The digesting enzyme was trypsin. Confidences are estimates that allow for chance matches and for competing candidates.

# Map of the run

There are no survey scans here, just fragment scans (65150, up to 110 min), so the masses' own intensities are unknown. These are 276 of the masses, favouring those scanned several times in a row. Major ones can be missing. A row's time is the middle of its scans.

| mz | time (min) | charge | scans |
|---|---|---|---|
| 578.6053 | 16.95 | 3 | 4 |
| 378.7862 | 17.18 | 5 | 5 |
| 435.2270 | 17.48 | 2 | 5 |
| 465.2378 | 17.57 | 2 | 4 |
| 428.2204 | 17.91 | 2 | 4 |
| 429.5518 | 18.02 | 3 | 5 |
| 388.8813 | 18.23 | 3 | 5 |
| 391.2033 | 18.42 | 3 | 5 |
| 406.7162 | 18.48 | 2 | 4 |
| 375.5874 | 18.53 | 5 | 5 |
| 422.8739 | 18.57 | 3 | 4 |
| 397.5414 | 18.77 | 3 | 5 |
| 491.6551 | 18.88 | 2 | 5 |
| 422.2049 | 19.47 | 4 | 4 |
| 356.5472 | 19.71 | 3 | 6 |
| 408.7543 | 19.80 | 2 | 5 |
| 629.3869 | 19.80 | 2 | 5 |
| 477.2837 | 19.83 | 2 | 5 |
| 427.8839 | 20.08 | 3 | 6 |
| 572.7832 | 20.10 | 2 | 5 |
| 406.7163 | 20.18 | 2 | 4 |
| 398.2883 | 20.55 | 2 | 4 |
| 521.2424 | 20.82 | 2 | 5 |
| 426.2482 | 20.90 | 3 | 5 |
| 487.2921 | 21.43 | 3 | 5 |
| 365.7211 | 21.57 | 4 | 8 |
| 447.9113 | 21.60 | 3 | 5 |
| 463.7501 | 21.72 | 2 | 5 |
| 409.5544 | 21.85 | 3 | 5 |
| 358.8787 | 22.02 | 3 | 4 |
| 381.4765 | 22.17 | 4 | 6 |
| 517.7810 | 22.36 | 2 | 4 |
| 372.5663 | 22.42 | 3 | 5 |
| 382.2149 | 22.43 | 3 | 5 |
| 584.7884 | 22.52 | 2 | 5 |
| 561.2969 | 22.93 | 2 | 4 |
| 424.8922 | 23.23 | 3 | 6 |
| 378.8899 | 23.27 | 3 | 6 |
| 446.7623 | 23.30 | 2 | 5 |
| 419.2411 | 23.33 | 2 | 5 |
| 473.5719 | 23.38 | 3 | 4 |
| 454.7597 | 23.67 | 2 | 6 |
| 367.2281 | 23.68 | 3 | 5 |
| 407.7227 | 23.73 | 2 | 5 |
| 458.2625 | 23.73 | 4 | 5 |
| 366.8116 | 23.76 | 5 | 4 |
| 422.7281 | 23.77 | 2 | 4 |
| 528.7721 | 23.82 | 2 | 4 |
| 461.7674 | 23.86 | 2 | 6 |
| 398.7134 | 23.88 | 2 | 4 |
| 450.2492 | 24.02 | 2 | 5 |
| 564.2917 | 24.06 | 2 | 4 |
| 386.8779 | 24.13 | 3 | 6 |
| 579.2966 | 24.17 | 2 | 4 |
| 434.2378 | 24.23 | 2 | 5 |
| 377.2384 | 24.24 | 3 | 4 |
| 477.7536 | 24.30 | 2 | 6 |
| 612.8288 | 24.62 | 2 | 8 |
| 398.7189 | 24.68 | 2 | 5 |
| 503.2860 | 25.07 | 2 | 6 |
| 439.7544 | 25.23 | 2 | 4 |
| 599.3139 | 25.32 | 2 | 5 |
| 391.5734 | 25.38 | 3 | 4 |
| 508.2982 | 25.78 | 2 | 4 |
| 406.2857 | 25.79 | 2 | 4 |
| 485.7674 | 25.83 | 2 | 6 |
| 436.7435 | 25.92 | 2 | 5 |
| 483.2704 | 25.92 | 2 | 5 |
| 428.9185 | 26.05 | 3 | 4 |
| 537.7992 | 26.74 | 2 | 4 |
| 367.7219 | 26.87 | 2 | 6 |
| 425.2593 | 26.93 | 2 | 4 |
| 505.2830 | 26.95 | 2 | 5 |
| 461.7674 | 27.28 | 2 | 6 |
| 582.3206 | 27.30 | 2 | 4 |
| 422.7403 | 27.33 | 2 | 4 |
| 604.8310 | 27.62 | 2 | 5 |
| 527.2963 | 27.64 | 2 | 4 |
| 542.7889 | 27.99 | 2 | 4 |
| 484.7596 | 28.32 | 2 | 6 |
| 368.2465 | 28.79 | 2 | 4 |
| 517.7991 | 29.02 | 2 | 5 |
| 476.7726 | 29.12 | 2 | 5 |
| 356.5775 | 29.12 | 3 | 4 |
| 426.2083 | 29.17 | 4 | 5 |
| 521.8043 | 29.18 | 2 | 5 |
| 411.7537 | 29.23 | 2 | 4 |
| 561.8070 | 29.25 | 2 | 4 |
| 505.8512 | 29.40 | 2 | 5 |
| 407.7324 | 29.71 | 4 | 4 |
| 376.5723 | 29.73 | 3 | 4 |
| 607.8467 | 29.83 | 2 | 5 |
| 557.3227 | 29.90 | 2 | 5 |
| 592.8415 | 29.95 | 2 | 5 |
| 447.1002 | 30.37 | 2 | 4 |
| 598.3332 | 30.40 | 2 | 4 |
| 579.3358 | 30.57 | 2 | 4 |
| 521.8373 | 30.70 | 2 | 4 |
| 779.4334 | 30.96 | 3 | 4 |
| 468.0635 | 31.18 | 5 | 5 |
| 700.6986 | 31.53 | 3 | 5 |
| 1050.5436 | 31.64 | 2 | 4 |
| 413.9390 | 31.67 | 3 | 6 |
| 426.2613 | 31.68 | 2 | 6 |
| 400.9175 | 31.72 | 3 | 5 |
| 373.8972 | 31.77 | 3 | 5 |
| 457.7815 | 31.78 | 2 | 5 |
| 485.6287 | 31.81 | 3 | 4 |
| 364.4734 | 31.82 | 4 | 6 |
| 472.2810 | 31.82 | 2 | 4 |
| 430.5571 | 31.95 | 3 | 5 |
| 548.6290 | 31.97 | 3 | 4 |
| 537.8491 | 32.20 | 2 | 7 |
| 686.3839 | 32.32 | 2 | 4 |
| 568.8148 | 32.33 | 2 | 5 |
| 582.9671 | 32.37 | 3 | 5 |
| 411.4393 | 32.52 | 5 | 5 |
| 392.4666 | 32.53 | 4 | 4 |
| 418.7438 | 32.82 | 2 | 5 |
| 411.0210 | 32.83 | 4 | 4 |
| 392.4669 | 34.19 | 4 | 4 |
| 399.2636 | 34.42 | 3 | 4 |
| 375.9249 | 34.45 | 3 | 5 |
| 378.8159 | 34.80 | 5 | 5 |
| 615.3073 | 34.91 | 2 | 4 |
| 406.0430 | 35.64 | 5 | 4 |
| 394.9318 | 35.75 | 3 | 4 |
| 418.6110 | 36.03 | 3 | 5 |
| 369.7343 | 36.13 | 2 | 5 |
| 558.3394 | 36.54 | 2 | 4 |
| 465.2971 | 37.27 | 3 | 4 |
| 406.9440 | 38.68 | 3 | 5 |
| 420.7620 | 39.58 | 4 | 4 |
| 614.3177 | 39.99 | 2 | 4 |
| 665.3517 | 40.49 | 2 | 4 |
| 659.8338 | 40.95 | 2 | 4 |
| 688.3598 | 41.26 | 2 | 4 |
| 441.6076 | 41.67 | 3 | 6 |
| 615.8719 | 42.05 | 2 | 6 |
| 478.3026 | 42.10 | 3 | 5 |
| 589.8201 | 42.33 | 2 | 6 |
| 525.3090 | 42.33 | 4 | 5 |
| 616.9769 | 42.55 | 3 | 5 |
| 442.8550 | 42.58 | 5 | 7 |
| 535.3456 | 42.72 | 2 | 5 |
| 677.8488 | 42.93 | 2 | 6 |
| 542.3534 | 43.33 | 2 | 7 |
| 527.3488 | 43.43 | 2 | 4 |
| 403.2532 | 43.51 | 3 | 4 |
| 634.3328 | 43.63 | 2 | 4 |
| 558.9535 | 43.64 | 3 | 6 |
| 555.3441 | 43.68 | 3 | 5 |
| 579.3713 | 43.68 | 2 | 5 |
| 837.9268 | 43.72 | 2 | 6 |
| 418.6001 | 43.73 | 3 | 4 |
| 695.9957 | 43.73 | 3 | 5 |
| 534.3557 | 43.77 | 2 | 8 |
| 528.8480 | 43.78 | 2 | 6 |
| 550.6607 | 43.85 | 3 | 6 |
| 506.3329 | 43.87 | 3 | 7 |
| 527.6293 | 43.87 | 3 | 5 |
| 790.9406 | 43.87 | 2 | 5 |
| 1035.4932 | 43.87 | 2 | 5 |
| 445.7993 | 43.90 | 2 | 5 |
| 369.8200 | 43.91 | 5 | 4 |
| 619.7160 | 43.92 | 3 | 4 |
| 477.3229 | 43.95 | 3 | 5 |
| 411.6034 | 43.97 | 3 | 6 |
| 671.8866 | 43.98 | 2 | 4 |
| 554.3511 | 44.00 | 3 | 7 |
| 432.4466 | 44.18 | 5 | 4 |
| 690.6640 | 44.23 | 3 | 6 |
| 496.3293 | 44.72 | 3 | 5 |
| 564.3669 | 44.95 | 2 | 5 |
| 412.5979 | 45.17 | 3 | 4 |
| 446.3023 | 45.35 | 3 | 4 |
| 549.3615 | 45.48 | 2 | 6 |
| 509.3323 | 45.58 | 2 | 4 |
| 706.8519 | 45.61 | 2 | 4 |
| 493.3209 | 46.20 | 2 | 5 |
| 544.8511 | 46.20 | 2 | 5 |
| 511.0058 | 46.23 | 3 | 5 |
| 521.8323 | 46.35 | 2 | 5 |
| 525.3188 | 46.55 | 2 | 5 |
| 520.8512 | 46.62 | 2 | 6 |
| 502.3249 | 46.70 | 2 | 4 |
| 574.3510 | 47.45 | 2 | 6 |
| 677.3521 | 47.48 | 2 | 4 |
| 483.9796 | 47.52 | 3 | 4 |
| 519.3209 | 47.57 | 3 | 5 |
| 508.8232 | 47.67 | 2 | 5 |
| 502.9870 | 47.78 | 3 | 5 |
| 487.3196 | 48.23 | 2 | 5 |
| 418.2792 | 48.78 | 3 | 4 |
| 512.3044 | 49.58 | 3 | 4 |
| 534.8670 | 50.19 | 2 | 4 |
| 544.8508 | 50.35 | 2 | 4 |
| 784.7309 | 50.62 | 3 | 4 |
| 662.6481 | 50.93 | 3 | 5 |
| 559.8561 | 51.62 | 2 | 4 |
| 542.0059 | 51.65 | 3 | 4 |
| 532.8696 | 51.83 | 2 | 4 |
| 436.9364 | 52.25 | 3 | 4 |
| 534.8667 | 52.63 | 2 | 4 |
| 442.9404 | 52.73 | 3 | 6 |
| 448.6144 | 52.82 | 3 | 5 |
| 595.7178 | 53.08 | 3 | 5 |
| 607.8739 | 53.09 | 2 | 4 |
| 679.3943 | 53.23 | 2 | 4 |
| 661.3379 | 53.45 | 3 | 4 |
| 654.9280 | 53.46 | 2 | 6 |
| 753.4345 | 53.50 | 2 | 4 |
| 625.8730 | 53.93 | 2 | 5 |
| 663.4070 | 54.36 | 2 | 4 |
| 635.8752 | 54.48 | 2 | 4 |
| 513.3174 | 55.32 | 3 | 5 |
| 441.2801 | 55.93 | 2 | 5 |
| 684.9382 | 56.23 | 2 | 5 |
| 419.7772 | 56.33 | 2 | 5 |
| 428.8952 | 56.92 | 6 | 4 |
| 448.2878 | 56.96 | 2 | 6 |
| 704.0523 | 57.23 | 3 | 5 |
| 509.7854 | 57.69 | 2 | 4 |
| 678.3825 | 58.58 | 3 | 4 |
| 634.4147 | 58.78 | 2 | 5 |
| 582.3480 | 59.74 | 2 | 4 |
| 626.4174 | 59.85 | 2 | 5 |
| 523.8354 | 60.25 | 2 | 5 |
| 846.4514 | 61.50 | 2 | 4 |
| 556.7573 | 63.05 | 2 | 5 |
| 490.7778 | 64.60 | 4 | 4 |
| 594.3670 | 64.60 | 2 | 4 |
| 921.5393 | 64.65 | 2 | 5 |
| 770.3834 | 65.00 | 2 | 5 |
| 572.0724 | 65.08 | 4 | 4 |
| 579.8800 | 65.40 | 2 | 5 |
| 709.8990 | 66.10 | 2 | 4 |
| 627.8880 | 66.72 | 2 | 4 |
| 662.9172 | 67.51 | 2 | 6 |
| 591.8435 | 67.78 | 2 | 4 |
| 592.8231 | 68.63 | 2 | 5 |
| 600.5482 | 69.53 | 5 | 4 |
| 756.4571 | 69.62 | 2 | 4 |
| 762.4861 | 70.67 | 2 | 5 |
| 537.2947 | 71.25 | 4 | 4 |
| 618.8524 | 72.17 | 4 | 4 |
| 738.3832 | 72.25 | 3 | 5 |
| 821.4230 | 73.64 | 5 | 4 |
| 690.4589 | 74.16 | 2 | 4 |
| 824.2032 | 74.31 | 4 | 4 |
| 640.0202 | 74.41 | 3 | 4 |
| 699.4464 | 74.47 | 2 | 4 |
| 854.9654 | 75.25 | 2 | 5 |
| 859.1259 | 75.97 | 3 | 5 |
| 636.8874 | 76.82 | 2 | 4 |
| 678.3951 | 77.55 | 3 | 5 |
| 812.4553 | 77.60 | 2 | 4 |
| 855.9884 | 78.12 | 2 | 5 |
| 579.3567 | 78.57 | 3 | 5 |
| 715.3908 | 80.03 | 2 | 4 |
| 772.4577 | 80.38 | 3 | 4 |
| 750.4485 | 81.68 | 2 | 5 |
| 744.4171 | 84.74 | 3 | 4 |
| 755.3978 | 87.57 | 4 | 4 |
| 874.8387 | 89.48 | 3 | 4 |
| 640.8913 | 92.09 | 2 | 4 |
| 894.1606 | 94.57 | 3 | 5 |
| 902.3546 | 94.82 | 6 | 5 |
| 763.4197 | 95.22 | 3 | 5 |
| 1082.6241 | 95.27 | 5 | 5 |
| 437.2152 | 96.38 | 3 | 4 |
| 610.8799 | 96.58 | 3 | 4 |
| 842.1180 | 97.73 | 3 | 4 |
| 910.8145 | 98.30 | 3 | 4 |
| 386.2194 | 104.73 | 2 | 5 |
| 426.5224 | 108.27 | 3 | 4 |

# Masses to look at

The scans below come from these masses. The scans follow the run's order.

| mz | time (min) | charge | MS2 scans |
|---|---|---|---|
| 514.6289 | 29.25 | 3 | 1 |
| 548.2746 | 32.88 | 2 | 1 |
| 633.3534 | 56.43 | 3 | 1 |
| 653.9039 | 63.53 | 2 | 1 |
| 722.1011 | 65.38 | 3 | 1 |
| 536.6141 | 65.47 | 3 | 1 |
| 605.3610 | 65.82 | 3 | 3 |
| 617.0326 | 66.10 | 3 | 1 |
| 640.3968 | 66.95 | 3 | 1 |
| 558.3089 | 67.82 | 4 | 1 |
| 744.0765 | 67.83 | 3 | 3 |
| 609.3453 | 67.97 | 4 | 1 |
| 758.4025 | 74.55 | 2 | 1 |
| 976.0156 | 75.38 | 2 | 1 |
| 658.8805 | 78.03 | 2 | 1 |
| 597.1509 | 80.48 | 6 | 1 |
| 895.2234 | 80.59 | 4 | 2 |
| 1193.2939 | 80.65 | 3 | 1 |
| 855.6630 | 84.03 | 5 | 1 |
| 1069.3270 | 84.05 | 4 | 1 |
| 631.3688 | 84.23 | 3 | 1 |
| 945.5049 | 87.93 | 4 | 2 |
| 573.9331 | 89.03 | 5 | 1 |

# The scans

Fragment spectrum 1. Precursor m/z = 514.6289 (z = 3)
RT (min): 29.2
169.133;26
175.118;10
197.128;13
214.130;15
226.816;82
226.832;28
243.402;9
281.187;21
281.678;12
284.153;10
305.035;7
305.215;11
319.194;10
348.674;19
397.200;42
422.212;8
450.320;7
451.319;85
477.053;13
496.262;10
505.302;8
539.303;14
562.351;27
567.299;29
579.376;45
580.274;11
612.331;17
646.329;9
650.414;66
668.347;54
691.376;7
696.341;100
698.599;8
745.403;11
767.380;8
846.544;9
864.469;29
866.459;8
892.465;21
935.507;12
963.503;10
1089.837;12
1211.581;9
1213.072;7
Explained peaks: b7 (696.341), y1 (451.319), y3 (650.414), a7 (668.347), y2 (579.376), b8++ (397.200), a9 (864.469), b6 (567.299), y2-NH3 (562.351), int(PV-CO) (169.133), b9 (892.465), b7++ (348.674), b2 (214.130), a6 (539.303), int(PV) (197.128), a10 (935.507), y2-NH3++ (281.678), cleaved tag (305.215), int(PGQAEP) (580.274), b6++ (284.153), b5 (496.262), b10 (963.503), y5 (846.544)
Proposed peptides:
* GRPGQAEPVAQK[+304.2071]	99%

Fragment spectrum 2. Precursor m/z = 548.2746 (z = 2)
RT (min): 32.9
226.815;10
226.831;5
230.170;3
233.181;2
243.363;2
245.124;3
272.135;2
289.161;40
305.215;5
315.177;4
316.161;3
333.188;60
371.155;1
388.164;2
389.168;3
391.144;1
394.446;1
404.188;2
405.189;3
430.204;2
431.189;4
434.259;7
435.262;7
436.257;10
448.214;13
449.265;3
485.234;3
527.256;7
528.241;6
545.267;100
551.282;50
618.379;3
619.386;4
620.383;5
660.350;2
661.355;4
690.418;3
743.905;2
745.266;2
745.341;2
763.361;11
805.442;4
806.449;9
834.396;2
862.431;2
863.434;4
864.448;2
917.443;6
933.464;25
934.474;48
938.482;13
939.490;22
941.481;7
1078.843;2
Explained peaks: y5 (545.267), y3 (333.188), b2 (551.282), y4 (448.214), b4 (763.361), b1 (436.257), y5-H2O (527.256), y5-NH3 (528.241), cleaved tag (305.215), y3-H2O (315.177), y4-NH3 (431.189), y2-NH3 (245.124), y3-NH3 (316.161), y4-H2O (430.204), b5 (834.396), int(PN[+0.9840]AS) (371.155)
Proposed peptides:
* [+304.2071]-MDPN[+0.9840]ASR	99%

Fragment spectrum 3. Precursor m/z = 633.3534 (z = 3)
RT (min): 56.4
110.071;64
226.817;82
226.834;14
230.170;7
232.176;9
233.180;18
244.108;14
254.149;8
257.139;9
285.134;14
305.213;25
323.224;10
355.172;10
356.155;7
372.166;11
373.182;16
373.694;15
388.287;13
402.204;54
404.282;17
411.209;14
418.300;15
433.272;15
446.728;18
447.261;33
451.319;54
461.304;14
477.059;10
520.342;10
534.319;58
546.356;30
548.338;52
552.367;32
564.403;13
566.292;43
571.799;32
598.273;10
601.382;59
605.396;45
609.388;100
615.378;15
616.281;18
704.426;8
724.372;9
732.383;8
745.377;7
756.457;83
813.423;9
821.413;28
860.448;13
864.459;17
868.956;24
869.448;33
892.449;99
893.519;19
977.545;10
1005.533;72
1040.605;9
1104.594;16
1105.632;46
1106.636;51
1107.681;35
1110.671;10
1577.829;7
Explained peaks: y3 (609.388), b6 (892.449), y4 (756.457), b7 (1005.533), imm(H) (110.071), y1 (451.319), b2 (566.292), y5++ (447.261), b8++ (571.799), y2 (552.367), b5 (821.413), cleaved tag (305.213), y5 (893.519), a6 (864.459), a7 (977.545), b11++ (724.372)
Proposed peptides:
* [+304.2071]-TC[+57.0215]PTGAIHFGTK[+304.2071]	99%

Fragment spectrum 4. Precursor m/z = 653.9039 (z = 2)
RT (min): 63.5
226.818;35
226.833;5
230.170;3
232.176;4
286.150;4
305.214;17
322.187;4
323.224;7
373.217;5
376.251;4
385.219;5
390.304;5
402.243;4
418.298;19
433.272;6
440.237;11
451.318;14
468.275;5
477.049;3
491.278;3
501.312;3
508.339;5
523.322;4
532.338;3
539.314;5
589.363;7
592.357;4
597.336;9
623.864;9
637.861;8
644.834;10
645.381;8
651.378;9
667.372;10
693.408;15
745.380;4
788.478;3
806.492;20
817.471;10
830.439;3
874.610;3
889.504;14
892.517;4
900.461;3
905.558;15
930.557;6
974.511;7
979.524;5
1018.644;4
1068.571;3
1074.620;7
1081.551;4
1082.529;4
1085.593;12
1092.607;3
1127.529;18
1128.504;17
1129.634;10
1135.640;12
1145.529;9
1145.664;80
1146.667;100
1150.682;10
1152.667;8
Explained peaks: b5 (806.492), b1 (418.298), cleaved tag (305.214), b6 (905.558), b4 (693.408), y8 (889.504), prec-NH3++ (645.381), a1 (390.304), y3-NH3 (385.219), y3 (402.243), b3 (592.357), b7 (1018.644), y4 (501.312), b5-H2O (788.478)
Proposed peptides:
* [+304.2071]-ISSTLVLNR	99%

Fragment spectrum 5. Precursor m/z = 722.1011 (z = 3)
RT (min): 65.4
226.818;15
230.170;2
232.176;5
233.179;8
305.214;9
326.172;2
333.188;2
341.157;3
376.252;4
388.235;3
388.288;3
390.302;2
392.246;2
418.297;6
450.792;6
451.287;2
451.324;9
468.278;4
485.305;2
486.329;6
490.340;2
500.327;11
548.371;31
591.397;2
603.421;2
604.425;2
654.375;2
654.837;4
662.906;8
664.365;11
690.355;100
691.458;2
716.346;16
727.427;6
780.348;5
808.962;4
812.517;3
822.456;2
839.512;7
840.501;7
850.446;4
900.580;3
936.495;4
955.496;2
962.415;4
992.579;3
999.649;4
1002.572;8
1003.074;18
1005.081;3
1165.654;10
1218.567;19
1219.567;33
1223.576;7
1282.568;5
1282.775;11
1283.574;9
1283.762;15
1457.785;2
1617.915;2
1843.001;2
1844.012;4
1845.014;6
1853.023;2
Explained peaks: y2 (548.371), b3++ (500.327), y7 (1165.654), y1 (451.324), cleaved tag (305.214), b6++ (662.906), y9-NH3++ (840.501), b7++ (727.427), b2++ (450.792), b1 (468.278), b8++ (808.962), b3 (999.649), b2 (900.580), int(PLD) (326.172), y5 (955.496)
Proposed peptides:
* [+304.2071]-YK[+304.2071]VPLDEYPK[+304.2071]	99%
Probable second peptide in the scan: [+304.2071]-LMDWNM[+15.9949]SAR [z=2] - y3 (333.188), b3 (664.365), y6 (780.348), b4 (850.446)

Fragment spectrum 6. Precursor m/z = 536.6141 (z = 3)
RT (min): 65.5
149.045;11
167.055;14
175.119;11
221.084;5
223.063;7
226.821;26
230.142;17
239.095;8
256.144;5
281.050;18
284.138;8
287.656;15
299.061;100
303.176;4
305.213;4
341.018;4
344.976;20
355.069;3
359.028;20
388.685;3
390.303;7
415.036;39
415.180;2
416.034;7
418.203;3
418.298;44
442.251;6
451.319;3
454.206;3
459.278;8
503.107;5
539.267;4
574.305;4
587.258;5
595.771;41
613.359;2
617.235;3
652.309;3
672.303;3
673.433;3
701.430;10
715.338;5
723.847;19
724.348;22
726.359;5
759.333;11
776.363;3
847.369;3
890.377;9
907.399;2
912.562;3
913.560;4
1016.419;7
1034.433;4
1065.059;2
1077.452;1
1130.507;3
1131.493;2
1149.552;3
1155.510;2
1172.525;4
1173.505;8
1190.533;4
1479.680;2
Explained peaks: b1 (418.298), y9++ (595.771), y3++ (230.142), y4++ (287.656), y6-NH3 (759.333), y1 (175.119), b3 (701.430), y7-NH3 (890.377), y9-NH3 (1173.505), y3 (459.278), a1 (390.303), y3-NH3 (442.251), y9-NH3++ (587.258), y4 (574.305), y9 (1190.533), cleaved tag (305.213), y9-H2O (1172.525), y7++ (454.206), b7 (1149.552), y6 (776.363), y5-NH3 (672.303), a3 (673.433), y6++ (388.685), int(PWMSD) (617.235), int(PWM) (415.180), y7 (907.399)
Proposed peptides:
* [+304.2071]-LPWMSDDQRR	99%

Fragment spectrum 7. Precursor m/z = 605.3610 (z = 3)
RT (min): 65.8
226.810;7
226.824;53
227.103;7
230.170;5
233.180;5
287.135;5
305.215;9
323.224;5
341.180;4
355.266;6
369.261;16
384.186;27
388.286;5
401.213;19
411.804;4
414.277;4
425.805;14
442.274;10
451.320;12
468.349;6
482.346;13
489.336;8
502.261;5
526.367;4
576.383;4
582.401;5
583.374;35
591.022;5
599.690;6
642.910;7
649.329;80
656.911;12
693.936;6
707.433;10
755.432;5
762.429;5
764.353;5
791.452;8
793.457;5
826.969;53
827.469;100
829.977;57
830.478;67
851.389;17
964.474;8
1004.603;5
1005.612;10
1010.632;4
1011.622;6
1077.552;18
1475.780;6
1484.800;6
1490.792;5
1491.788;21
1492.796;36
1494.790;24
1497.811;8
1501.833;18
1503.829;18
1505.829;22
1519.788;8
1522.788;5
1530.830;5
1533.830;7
Explained peaks: y5 (649.329), b5++ (583.374), y3-NH3 (384.186), y3 (401.213), y9 (1077.552), y7 (851.389), b1++ (369.261), b2++ (425.805), b3++ (482.346), b6++ (656.911), b7++ (707.433), cleaved tag (305.215), y8 (964.474), prec-NH3+++ (599.690), y4 (502.261), y6 (764.353), y2-NH3 (287.135)
Proposed peptides:
* [+304.2071]-K[+304.2071]LISDFTPER	99%

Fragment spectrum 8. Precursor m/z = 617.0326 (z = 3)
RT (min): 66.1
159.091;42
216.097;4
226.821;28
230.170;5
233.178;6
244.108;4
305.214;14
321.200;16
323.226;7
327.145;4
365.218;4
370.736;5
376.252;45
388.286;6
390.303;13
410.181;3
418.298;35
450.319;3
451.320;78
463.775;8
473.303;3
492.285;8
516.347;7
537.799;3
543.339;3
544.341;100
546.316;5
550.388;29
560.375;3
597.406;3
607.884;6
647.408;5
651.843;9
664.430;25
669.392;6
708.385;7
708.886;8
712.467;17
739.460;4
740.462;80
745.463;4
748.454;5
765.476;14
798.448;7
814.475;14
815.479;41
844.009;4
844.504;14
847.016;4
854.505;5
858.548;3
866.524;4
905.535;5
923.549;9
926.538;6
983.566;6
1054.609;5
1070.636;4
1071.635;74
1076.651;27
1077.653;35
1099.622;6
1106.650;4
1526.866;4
Explained peaks: b3 (544.341), b5 (740.462), y1 (451.320), b1 (376.252), imm(W) (159.091), y2 (550.388), y3 (664.430), a5 (712.467), cleaved tag (305.214), y4 (765.476), y6 (923.549), a3 (516.347), b6 (926.538), b7 (983.566), y3-NH3 (647.408), y4-NH3 (748.454), y7-H2O++ (546.316), y6-H2O (905.535), int(WG) (244.108), y5 (866.524), int(TN) (216.097), int(PAPV) (365.218), b2 (473.303)
Proposed peptides:
* [+304.2071]-APAPVWGTTNVK[+304.2071]	99%

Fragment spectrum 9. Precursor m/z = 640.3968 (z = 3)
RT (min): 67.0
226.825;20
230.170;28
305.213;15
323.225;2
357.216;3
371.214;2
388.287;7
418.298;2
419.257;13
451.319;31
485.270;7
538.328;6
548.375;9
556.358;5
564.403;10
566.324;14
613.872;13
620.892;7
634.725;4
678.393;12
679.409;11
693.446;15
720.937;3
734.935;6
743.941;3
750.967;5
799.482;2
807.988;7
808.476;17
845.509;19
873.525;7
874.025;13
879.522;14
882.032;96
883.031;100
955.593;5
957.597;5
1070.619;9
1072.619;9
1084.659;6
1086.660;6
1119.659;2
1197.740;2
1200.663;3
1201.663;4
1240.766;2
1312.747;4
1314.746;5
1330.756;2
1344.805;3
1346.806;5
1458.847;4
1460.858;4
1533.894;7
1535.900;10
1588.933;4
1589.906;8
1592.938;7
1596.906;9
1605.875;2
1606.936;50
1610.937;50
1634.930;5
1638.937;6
Explained peaks: y1 (451.319), y4 (808.476), y3 (693.446), cleaved tag (305.213), b2 (566.324), b1 (419.257), b5++ (613.872), b6++ (678.393), b3 (679.409), y2 (564.403), y5++ (620.892), a2 (538.328), b7++ (734.935), y7++ (750.967), b4++ (556.358), prec-NH3+++ (634.725), y5 (1240.766)
Proposed peptides:
* [+304.2071]-NFIK[+304.2071]DELK[+304.2071]	99%

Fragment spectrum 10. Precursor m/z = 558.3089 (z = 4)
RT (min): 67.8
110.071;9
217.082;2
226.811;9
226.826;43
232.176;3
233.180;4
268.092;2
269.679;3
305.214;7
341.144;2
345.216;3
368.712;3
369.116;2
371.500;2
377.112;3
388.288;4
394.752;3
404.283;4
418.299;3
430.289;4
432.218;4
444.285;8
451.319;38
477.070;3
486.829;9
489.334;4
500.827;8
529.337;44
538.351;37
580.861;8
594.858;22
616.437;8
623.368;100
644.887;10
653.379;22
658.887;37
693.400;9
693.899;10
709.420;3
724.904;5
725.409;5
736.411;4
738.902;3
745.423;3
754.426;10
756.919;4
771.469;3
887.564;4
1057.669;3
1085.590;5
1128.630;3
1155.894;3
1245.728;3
Explained peaks: b9++ (623.368), b7++ (529.337), y1 (451.319), y2 (538.351), b10++ (658.887), b8++ (594.858), y3 (653.379), y4 (754.426), b6++ (500.827), b5++ (444.285), cleaved tag (305.214), y4-H2O (736.411), b5 (887.564), b1 (418.299), b7 (1057.669), y2++ (269.679), b4++ (394.752), b9 (1245.728), int(C[+57.0215]TD) (377.112), b11++ (738.902), b3++ (345.216), y4-H2O++ (368.712), b4-NH3 (771.469), int(TD) (217.082)
Proposed peptides:
* [+304.2071]-LRDVVIGMGAC[+57.0215]TDSK[+304.2071]	99%

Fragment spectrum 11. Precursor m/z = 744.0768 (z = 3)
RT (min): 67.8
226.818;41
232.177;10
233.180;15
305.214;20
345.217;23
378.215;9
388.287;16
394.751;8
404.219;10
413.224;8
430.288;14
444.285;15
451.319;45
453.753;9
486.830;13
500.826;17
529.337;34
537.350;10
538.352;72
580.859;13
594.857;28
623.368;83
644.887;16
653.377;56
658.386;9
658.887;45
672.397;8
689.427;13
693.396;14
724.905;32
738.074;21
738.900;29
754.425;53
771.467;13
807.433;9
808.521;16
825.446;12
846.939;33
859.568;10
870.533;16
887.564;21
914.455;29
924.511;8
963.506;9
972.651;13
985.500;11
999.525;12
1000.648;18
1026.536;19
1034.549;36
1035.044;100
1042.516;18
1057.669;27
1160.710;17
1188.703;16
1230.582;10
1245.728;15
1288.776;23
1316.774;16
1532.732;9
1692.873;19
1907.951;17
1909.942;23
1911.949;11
Same neutral mass as scan 10, in a different charge state and at about the same time. The peaks in common include that scan's b9, b9++, b10++, b11++, y1, y2, y3 and y4.
Explained peaks: b9++ (623.368), y2 (538.352), y3 (653.377), y4 (754.425), y1 (451.319), b10++ (658.887), b7++ (529.337), b13++ (846.939), b11++ (738.900), y5 (914.455), b8++ (594.857), b7 (1057.669), a10 (1288.776), b3++ (345.217), prec-H2O+++ (738.074), b5 (887.564), cleaved tag (305.214), b13 (1692.873), y7 (1042.516), b6 (1000.648), a8 (1160.710), b6++ (500.826), b8 (1188.703), b5-NH3 (870.533), b10 (1316.774), b5++ (444.285), b9 (1245.728), b4-NH3 (771.467), a6 (972.651), b3 (689.427), y6 (985.500), y9 (1230.582), a5 (859.568), b4++ (394.751), b3-NH3 (672.397)
Proposed peptides:
* [+304.2071]-LRDVVIGMGAC[+57.0215]TDSK[+304.2071]	99%

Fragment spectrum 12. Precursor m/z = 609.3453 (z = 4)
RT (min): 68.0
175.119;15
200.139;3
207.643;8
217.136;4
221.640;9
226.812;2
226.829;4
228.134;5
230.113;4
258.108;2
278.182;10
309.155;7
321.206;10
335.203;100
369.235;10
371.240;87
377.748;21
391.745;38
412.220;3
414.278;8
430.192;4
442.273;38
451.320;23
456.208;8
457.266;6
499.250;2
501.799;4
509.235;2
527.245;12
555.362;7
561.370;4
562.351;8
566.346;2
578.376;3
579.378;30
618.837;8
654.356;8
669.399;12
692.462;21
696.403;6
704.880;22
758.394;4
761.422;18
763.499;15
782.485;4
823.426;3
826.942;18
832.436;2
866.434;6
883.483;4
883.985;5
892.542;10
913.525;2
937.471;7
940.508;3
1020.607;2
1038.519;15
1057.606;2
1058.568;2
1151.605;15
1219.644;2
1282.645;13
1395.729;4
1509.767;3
Explained peaks: b3++ (335.203), y3 (371.240), b4++ (391.745), b1 (442.273), y13++ (704.880), y14++ (761.422), y15++ (826.942), y1 (175.119), b3 (669.399), b2++ (278.182), b1++ (221.640), y12++ (654.356), y11++ (618.837), a1 (414.278), b2 (555.362), y6 (696.403), b5++ (457.266), y16++ iso1 (883.985), int(LN) (228.134), int(TAG) (230.113), b4 (782.485), y16++ (883.483), int(LN-CO) (200.139), y17++ (940.508), b5 (913.525), y11-NH3 (1219.644)
Proposed peptides:
* [+304.2071]-HLNIMITAGPTREPLDPVR	99%

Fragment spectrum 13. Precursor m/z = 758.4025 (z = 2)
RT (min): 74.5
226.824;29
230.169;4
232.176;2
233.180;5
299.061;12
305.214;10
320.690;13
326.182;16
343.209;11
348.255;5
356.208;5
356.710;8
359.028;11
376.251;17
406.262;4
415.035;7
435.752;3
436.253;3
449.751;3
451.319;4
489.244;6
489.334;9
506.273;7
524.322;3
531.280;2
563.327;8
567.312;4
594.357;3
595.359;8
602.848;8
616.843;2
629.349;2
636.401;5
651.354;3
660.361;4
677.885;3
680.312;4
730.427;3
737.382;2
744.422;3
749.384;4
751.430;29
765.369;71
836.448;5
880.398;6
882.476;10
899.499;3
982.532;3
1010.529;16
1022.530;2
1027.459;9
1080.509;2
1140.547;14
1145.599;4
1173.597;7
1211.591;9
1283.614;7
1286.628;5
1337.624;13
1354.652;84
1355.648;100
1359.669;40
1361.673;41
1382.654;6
Explained peaks: y6 (765.369), b4 (751.430), b1 (376.251), y3-NH3 (326.182), b6 (1010.529), y9 (1140.547), y3 (343.209), b5 (882.476), cleaved tag (305.214), b2 (489.334), y8 (1027.459), y4 (506.273), b7 (1173.597), y4-NH3 (489.244), y7 (880.398), a1 (348.255), b3 (636.401), a7 (1145.599), a6 (982.532)
Proposed peptides:
* [+304.2071]-ALFDMQYPAR	99%

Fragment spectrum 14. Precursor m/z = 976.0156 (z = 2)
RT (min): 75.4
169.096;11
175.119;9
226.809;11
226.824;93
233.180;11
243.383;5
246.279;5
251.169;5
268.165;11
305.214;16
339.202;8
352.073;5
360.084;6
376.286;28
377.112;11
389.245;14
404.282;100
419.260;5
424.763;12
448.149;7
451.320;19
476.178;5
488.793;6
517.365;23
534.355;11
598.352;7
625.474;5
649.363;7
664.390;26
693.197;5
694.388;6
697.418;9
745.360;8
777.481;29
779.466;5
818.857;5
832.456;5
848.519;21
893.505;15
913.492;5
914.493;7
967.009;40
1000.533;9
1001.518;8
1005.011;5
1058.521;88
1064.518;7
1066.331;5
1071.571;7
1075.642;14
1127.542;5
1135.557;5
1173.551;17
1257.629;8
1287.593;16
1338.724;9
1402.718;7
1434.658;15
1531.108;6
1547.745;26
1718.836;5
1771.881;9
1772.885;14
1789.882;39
Explained peaks: b1 (404.282), y10 (1058.521), prec-H2O++ (967.009), a1 (376.286), y14 (1547.745), b2 (517.365), y11 (1173.551), y12 (1287.593), cleaved tag (305.214), y13 (1434.658), b5 (893.505), y1 (175.119), b9 (1257.629), y6 (694.388)
Proposed peptides:
* [+304.2071]-VLFNN[+0.9840]GSGYYVGTVR	99%

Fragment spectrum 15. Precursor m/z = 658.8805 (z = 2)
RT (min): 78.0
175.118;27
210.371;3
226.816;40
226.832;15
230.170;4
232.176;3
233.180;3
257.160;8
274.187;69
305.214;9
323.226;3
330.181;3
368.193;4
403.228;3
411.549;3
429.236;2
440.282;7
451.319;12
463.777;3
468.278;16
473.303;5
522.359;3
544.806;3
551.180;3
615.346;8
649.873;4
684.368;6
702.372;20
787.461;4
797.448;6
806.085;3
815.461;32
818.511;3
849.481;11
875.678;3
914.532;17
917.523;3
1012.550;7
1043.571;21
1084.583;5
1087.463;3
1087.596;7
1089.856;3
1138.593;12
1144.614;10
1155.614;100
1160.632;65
Explained peaks: y2 (274.187), b4 (815.461), y1 (175.118), b6 (1043.571), b3 (702.372), b5 (914.532), b1 (468.278), y7 (849.481), cleaved tag (305.214), b2 (615.346), y2-NH3 (257.160), a1 (440.282), b3-H2O (684.368), b4-H2O (797.448), prec-H2O++ (649.873), a4 (787.461), y3 (403.228), int(SLVE) (429.236)
Proposed peptides:
* [+304.2071]-YFSLVEVR	99%

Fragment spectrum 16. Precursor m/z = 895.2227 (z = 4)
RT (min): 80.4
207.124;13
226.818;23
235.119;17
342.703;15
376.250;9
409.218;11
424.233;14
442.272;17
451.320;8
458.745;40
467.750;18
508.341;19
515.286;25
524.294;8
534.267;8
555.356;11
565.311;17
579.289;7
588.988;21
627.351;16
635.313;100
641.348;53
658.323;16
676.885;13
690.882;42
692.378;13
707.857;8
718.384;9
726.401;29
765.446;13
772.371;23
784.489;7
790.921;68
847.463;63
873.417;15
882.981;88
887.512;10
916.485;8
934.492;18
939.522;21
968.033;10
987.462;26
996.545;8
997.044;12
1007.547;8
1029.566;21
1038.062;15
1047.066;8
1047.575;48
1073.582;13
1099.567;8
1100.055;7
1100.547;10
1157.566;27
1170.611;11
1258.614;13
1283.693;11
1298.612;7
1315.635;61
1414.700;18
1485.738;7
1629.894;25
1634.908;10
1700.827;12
Explained peaks: y5 (635.313), b13++ (882.981), b11++ (790.921), b4 (847.463), y12 (1315.635), b8++ (641.348), b6 (1047.575), b9++ (690.882), b5-H2O++ (458.745), b10++ (726.401), y10 (1157.566), y8 (987.462), b6-H2O++ (515.286), y6 (772.371), b14++ (939.522), b13+++ (588.988), b6-H2O (1029.566), b5 (934.492), b5++ (467.750), y13 (1414.700), b12+++ (565.311), int(PH) (235.119), b1 (442.272), y12++ (658.323), b3++ (342.703), b17-H2O++ (1038.062), y7 (873.417), b4++ (424.233), int(PH-CO) (207.124), b18-H2O++ (1073.582), y11 (1258.614), y17 (1700.827), b16++ iso1 (997.044), y3 (409.218), b2 (555.356), y9 (1100.547), b15++ (968.033), int(PHVAE) (534.267), b5-H2O (916.485), b16++ (996.545), b17++ (1047.066), y22++ (1099.567), y13++ (707.857), b6++ (524.294), y10++ (579.289), y14 (1485.738), y12-NH3 (1298.612)
Proposed peptides:
* [+304.2071]-HIEYSLPHVAELALGGTAVGTGLNTHPEYAR	99%

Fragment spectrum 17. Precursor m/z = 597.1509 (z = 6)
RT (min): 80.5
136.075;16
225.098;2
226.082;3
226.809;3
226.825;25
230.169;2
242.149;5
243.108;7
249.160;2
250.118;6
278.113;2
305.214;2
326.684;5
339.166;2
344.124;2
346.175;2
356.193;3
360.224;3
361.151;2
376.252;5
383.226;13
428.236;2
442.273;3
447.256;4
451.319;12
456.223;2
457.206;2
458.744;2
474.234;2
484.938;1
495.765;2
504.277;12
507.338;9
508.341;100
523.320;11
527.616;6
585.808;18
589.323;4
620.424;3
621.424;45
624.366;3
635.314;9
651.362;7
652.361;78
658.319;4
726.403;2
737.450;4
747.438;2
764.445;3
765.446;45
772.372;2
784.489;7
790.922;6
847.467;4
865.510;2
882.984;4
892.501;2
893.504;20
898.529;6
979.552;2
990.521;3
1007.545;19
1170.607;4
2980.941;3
The same neutral mass as scan 16, in a different charge state and at about the same time. Recurring here: scan 16's b1, b4, b10++, b11++, b13++, y5, y6 and y12++.
Explained peaks: imm(Y) (136.075), y5 (635.314), b11+++ (527.616), b11++ (790.922), b13++ (882.984), y12++ (658.319), b4 (847.467), y20-H2O++ (990.521), b1 (442.273), b5-H2O++ (458.744), b10++ (726.403), cleaved tag (305.214), y6 (772.372)
Proposed peptides:
* [+304.2071]-HIEYSLPHVAELALGGTAVGTGLNTHPEYAR	90%

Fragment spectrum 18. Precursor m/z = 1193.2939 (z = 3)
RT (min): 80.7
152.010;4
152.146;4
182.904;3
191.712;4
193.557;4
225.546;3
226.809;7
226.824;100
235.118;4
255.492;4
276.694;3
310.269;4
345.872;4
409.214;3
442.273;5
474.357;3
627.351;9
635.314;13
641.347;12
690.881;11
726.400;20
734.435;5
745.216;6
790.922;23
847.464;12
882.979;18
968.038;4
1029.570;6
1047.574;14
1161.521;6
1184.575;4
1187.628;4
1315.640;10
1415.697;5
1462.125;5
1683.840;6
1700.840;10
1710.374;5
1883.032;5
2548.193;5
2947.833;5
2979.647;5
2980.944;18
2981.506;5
Same neutral mass as scan 16, at another charge and at about the same time. Shared peaks include scan 16's b10++, b11++, b13++, b15++, y3, y5, y12 and y17.
Explained peaks: b11++ (790.922), b10++ (726.400), b13++ (882.979), b6 (1047.574), y5 (635.314), b8++ (641.347), b4 (847.464), b9++ (690.881), y17 (1700.840), y12 (1315.640), b6-H2O (1029.570), b1 (442.273), int(PH) (235.118), prec-NH3+++ (1187.628), b15++ (968.038), y3 (409.214)
Proposed peptides:
* [+304.2071]-HIEYSLPHVAELALGGTAVGTGLNTHPEYAR	90%

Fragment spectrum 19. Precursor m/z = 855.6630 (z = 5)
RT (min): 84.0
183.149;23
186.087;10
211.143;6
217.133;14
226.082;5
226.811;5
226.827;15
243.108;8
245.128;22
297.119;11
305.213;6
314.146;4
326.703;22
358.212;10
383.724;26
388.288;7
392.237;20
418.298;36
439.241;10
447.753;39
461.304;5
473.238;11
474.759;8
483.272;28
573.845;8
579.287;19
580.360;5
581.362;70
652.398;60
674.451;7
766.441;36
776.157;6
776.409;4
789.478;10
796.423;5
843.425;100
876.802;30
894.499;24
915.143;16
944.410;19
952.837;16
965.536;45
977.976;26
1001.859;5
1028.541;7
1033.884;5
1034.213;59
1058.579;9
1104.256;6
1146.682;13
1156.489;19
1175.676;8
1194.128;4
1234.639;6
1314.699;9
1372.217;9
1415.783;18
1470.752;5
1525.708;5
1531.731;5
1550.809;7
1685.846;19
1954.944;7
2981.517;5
Explained peaks: y11++ (843.425), b2 (581.362), b3 (652.398), b6 (965.536), b1 (418.298), b4 (766.441), y18+++ (876.802), y14++ (977.976), b5 (894.499), int(PI-CO) (183.149), int(PF) (245.128), y11 (1685.846), y9 (1156.489), y4 (579.287), y7 (944.410), int(PF-CO) (217.133), int(AN) (186.087), int(IPF) (358.212), y18++ (1314.699), b8 (1175.676), int(NQ) (243.108), y14 (1954.944), int(GALK[+304.2071]) (674.451), int(PI) (211.143), cleaved tag (305.213), y22+++ (1033.884), y15+++ (796.423), int(ANQ) (314.146), y15++ (1194.128)
Proposed peptides:
* [+304.2071]-LYANQAPIPFLNGALK[+304.2071]PGDPK[+304.2071]PDYSDFQER	90%

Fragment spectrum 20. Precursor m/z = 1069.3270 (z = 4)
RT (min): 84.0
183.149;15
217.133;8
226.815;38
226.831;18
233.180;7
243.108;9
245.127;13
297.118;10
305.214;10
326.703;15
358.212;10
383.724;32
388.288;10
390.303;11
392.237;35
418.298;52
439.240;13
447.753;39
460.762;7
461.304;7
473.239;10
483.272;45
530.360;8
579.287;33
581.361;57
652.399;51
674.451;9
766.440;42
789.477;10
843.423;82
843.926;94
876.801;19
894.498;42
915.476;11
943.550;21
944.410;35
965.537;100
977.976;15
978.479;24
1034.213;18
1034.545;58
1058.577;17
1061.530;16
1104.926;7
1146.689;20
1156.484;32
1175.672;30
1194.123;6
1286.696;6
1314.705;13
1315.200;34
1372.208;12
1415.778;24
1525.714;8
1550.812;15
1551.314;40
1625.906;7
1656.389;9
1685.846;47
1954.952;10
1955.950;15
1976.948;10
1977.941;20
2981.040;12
Same neutral mass as scan 19, in a different charge state and at about the same time. Recurring here: scan 19's y9, y11, y11++, y14, y14++, y15++, y18++ and y18+++.
Explained peaks: b6 (965.537), y11++ iso1 (843.926), y11++ (843.423), b2 (581.361), b1 (418.298), b3 (652.399), y11 (1685.846), b4 (766.440), b5 (894.498), y7 (944.410), y18++ iso1 (1315.200), y4 (579.287), y9 (1156.484), b8 (1175.672), y14++ iso1 (978.479), y18+++ (876.801), y14++ (977.976), y14 iso1 (1955.950), y18++ (1314.705), int(PF) (245.127), a1 (390.303), y14 (1954.952), cleaved tag (305.214), int(IPF) (358.212), int(NQ) (243.108), int(GALK[+304.2071]) (674.451), int(K[+304.2071]P) (530.360), int(PF-CO) (217.133), y15++ (1194.123)
Proposed peptides:
* [+304.2071]-LYANQAPIPFLNGALK[+304.2071]PGDPK[+304.2071]PDYSDFQER	90%

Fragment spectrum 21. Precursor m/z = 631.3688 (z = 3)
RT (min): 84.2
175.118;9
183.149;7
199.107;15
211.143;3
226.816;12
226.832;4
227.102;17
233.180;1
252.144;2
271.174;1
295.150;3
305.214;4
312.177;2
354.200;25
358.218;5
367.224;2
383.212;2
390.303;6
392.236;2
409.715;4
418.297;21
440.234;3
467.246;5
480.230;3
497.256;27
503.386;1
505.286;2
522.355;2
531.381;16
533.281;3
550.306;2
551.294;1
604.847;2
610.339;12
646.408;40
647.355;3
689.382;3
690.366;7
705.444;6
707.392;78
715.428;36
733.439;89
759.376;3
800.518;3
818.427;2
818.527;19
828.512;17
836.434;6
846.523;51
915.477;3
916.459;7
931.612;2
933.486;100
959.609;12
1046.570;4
Explained peaks: y9 (933.486), b4 (733.439), y7 (707.392), b5 (846.523), b3 (646.408), b4-H2O (715.428), y5 (497.256), y7++ (354.200), b1 (418.297), a5 (818.527), b5-H2O (828.512), int(PE) (227.102), b2 (531.381), int(PE-CO) (199.107), b6 (959.609), y6 (610.339), y1 (175.118), y9-NH3 (916.459), y7-NH3 (690.366), int(IP-CO) (183.149), y8 (836.434), a4 (705.444), a1 (390.303), y9++ (467.246), y8-H2O++ (409.715), y10 (1046.570), cleaved tag (305.214), int(IP) (211.143), y2-NH3 (295.150), y4 (440.234), int(PLGGAH) (533.281), y9-H2O (915.477), y5-NH3 (480.230), y8-H2O (818.427), a6 (931.612), y2 (312.177), y3 (383.212), a2 (503.386)
Proposed peptides:
* [+304.2071]-LIDSIIPEPLGGAHR	99%

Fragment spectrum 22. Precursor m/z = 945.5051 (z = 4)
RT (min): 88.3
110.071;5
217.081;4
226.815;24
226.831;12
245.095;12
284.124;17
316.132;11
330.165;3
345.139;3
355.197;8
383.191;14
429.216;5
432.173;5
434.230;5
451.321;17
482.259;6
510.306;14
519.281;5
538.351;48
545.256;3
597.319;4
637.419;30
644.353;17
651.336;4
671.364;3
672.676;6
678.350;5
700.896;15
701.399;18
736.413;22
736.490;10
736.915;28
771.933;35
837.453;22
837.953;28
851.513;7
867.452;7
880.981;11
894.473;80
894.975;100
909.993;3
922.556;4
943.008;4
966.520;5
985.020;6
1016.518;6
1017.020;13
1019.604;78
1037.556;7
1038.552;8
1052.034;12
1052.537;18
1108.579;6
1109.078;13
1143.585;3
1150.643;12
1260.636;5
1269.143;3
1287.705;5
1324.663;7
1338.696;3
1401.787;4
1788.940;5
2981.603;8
Explained peaks: b14++ iso1 (894.975), b14++ (894.473), y7 (1019.604), y2 (538.351), b12++ (771.933), y3 (637.419), b13++ iso1 (837.953), b11++ iso1 (736.915), b11++ (736.413), b13++ (837.453), b17++ iso1 (1052.537), b10++ iso1 (701.399), y1 (451.321), int(PAD) (284.124), b9++ (644.353), b10++ (700.896), y7++ (510.306), int(PADV) (383.191), b16++ iso1 (1017.020), b18++ iso1 (1109.078), b8 (1150.643), int(PM[+15.9949]) (245.095), b17++ (1052.034), int(PM[+15.9949]A) (316.132), y4 (736.490), b7 iso1 (1038.552), b5 (867.452), y5 (851.513), b7 (1037.556), b18++ (1108.579), b16++ (1016.518), int(PADVV) (482.259), imm(H) (110.071), int(SSEQ) (432.173), int(PM[+15.9949]AI) (429.216), b9 (1287.705), b6 (966.520), b15++ (943.008), int(SE) (217.081), y6 (922.556), b19-NH3++ (1143.585), int(SEQ) (345.139)
Proposed peptides:
* [+304.2071]-TFAQDVALHIAAMNPM[+15.9949]AISSEQIPADVVSK[+304.2071]	99%

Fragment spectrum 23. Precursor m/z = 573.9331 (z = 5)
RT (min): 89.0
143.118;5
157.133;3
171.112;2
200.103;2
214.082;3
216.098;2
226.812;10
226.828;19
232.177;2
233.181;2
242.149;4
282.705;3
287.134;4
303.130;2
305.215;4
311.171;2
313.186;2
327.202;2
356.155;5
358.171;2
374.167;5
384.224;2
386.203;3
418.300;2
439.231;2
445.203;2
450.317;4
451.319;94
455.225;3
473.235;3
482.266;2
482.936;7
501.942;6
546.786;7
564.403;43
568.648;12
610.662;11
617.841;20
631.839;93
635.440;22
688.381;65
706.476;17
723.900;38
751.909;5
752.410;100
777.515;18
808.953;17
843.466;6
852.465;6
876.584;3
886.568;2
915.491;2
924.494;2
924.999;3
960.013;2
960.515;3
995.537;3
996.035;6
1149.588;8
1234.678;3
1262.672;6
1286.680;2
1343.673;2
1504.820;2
Explained peaks: b11++ (752.410), y1 (451.319), b8++ (631.839), b9++ (688.381), y2 (564.403), b10++ (723.900), y3 (635.440), y5 (777.515), y4 (706.476), b12++ (808.953), b7 (1149.588), b6++ (546.786), b8 (1262.672), b13++ (852.465), b13-H2O++ (843.466), b17++ iso1 (996.035), int(GI-CO) (143.118), int(SGAA) (287.134), int(LAG) (242.149), cleaved tag (305.215), y6 (876.584), y2++ (282.705), b16++ iso1 (960.515), b17++ (995.537), a8 (1234.678), b15++ iso1 (924.999), int(GI) (171.112), b15-H2O++ (915.491), int(SGA) (216.098), b5++ (482.266), b16++ (960.013), b15++ (924.494), int(GAA) (200.103), int(AAVA) (313.186), int(SSGA) (303.130), int(AAAL) (327.202)
Proposed peptides:
* [+304.2071]-RLMEEEGILAGISSGAAVAAALK[+304.2071]	99%

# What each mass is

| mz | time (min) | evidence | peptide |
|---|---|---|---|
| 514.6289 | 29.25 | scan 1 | GRPGQAEPVAQK[+304.2071] |
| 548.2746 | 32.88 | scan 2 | [+304.2071]-MDPN[+0.9840]ASR |
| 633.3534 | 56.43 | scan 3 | [+304.2071]-TC[+57.0215]PTGAIHFGTK[+304.2071] |
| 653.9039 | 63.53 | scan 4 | [+304.2071]-ISSTLVLNR |
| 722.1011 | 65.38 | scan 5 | [+304.2071]-YK[+304.2071]VPLDEYPK[+304.2071] |
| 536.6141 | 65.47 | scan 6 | [+304.2071]-LPWMSDDQRR |
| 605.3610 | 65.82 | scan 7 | [+304.2071]-K[+304.2071]LISDFTPER |
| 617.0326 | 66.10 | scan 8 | [+304.2071]-APAPVWGTTNVK[+304.2071] |
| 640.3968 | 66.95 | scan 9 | [+304.2071]-NFIK[+304.2071]DELK[+304.2071] |
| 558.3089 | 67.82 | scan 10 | [+304.2071]-LRDVVIGMGAC[+57.0215]TDSK[+304.2071] |
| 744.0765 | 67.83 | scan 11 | [+304.2071]-LRDVVIGMGAC[+57.0215]TDSK[+304.2071] |
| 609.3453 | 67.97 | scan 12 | [+304.2071]-HLNIMITAGPTREPLDPVR |
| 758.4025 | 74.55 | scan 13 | [+304.2071]-ALFDMQYPAR |
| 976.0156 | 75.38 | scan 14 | [+304.2071]-VLFNN[+0.9840]GSGYYVGTVR |
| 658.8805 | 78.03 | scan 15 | [+304.2071]-YFSLVEVR |
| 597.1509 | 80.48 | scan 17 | [+304.2071]-HIEYSLPHVAELALGGTAVGTGLNTHPEYAR |
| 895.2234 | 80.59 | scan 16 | [+304.2071]-HIEYSLPHVAELALGGTAVGTGLNTHPEYAR |
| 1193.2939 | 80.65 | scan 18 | [+304.2071]-HIEYSLPHVAELALGGTAVGTGLNTHPEYAR |
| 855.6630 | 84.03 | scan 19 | [+304.2071]-LYANQAPIPFLNGALK[+304.2071]PGDPK[+304.2071]PDYSDFQER |
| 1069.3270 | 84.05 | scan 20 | [+304.2071]-LYANQAPIPFLNGALK[+304.2071]PGDPK[+304.2071]PDYSDFQER |
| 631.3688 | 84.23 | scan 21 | [+304.2071]-LIDSIIPEPLGGAHR |
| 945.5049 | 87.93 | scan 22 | [+304.2071]-TFAQDVALHIAAMNPM[+15.9949]AISSEQIPADVVSK[+304.2071] |
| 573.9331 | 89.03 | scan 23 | [+304.2071]-RLMEEEGILAGISSGAAVAAALK[+304.2071] |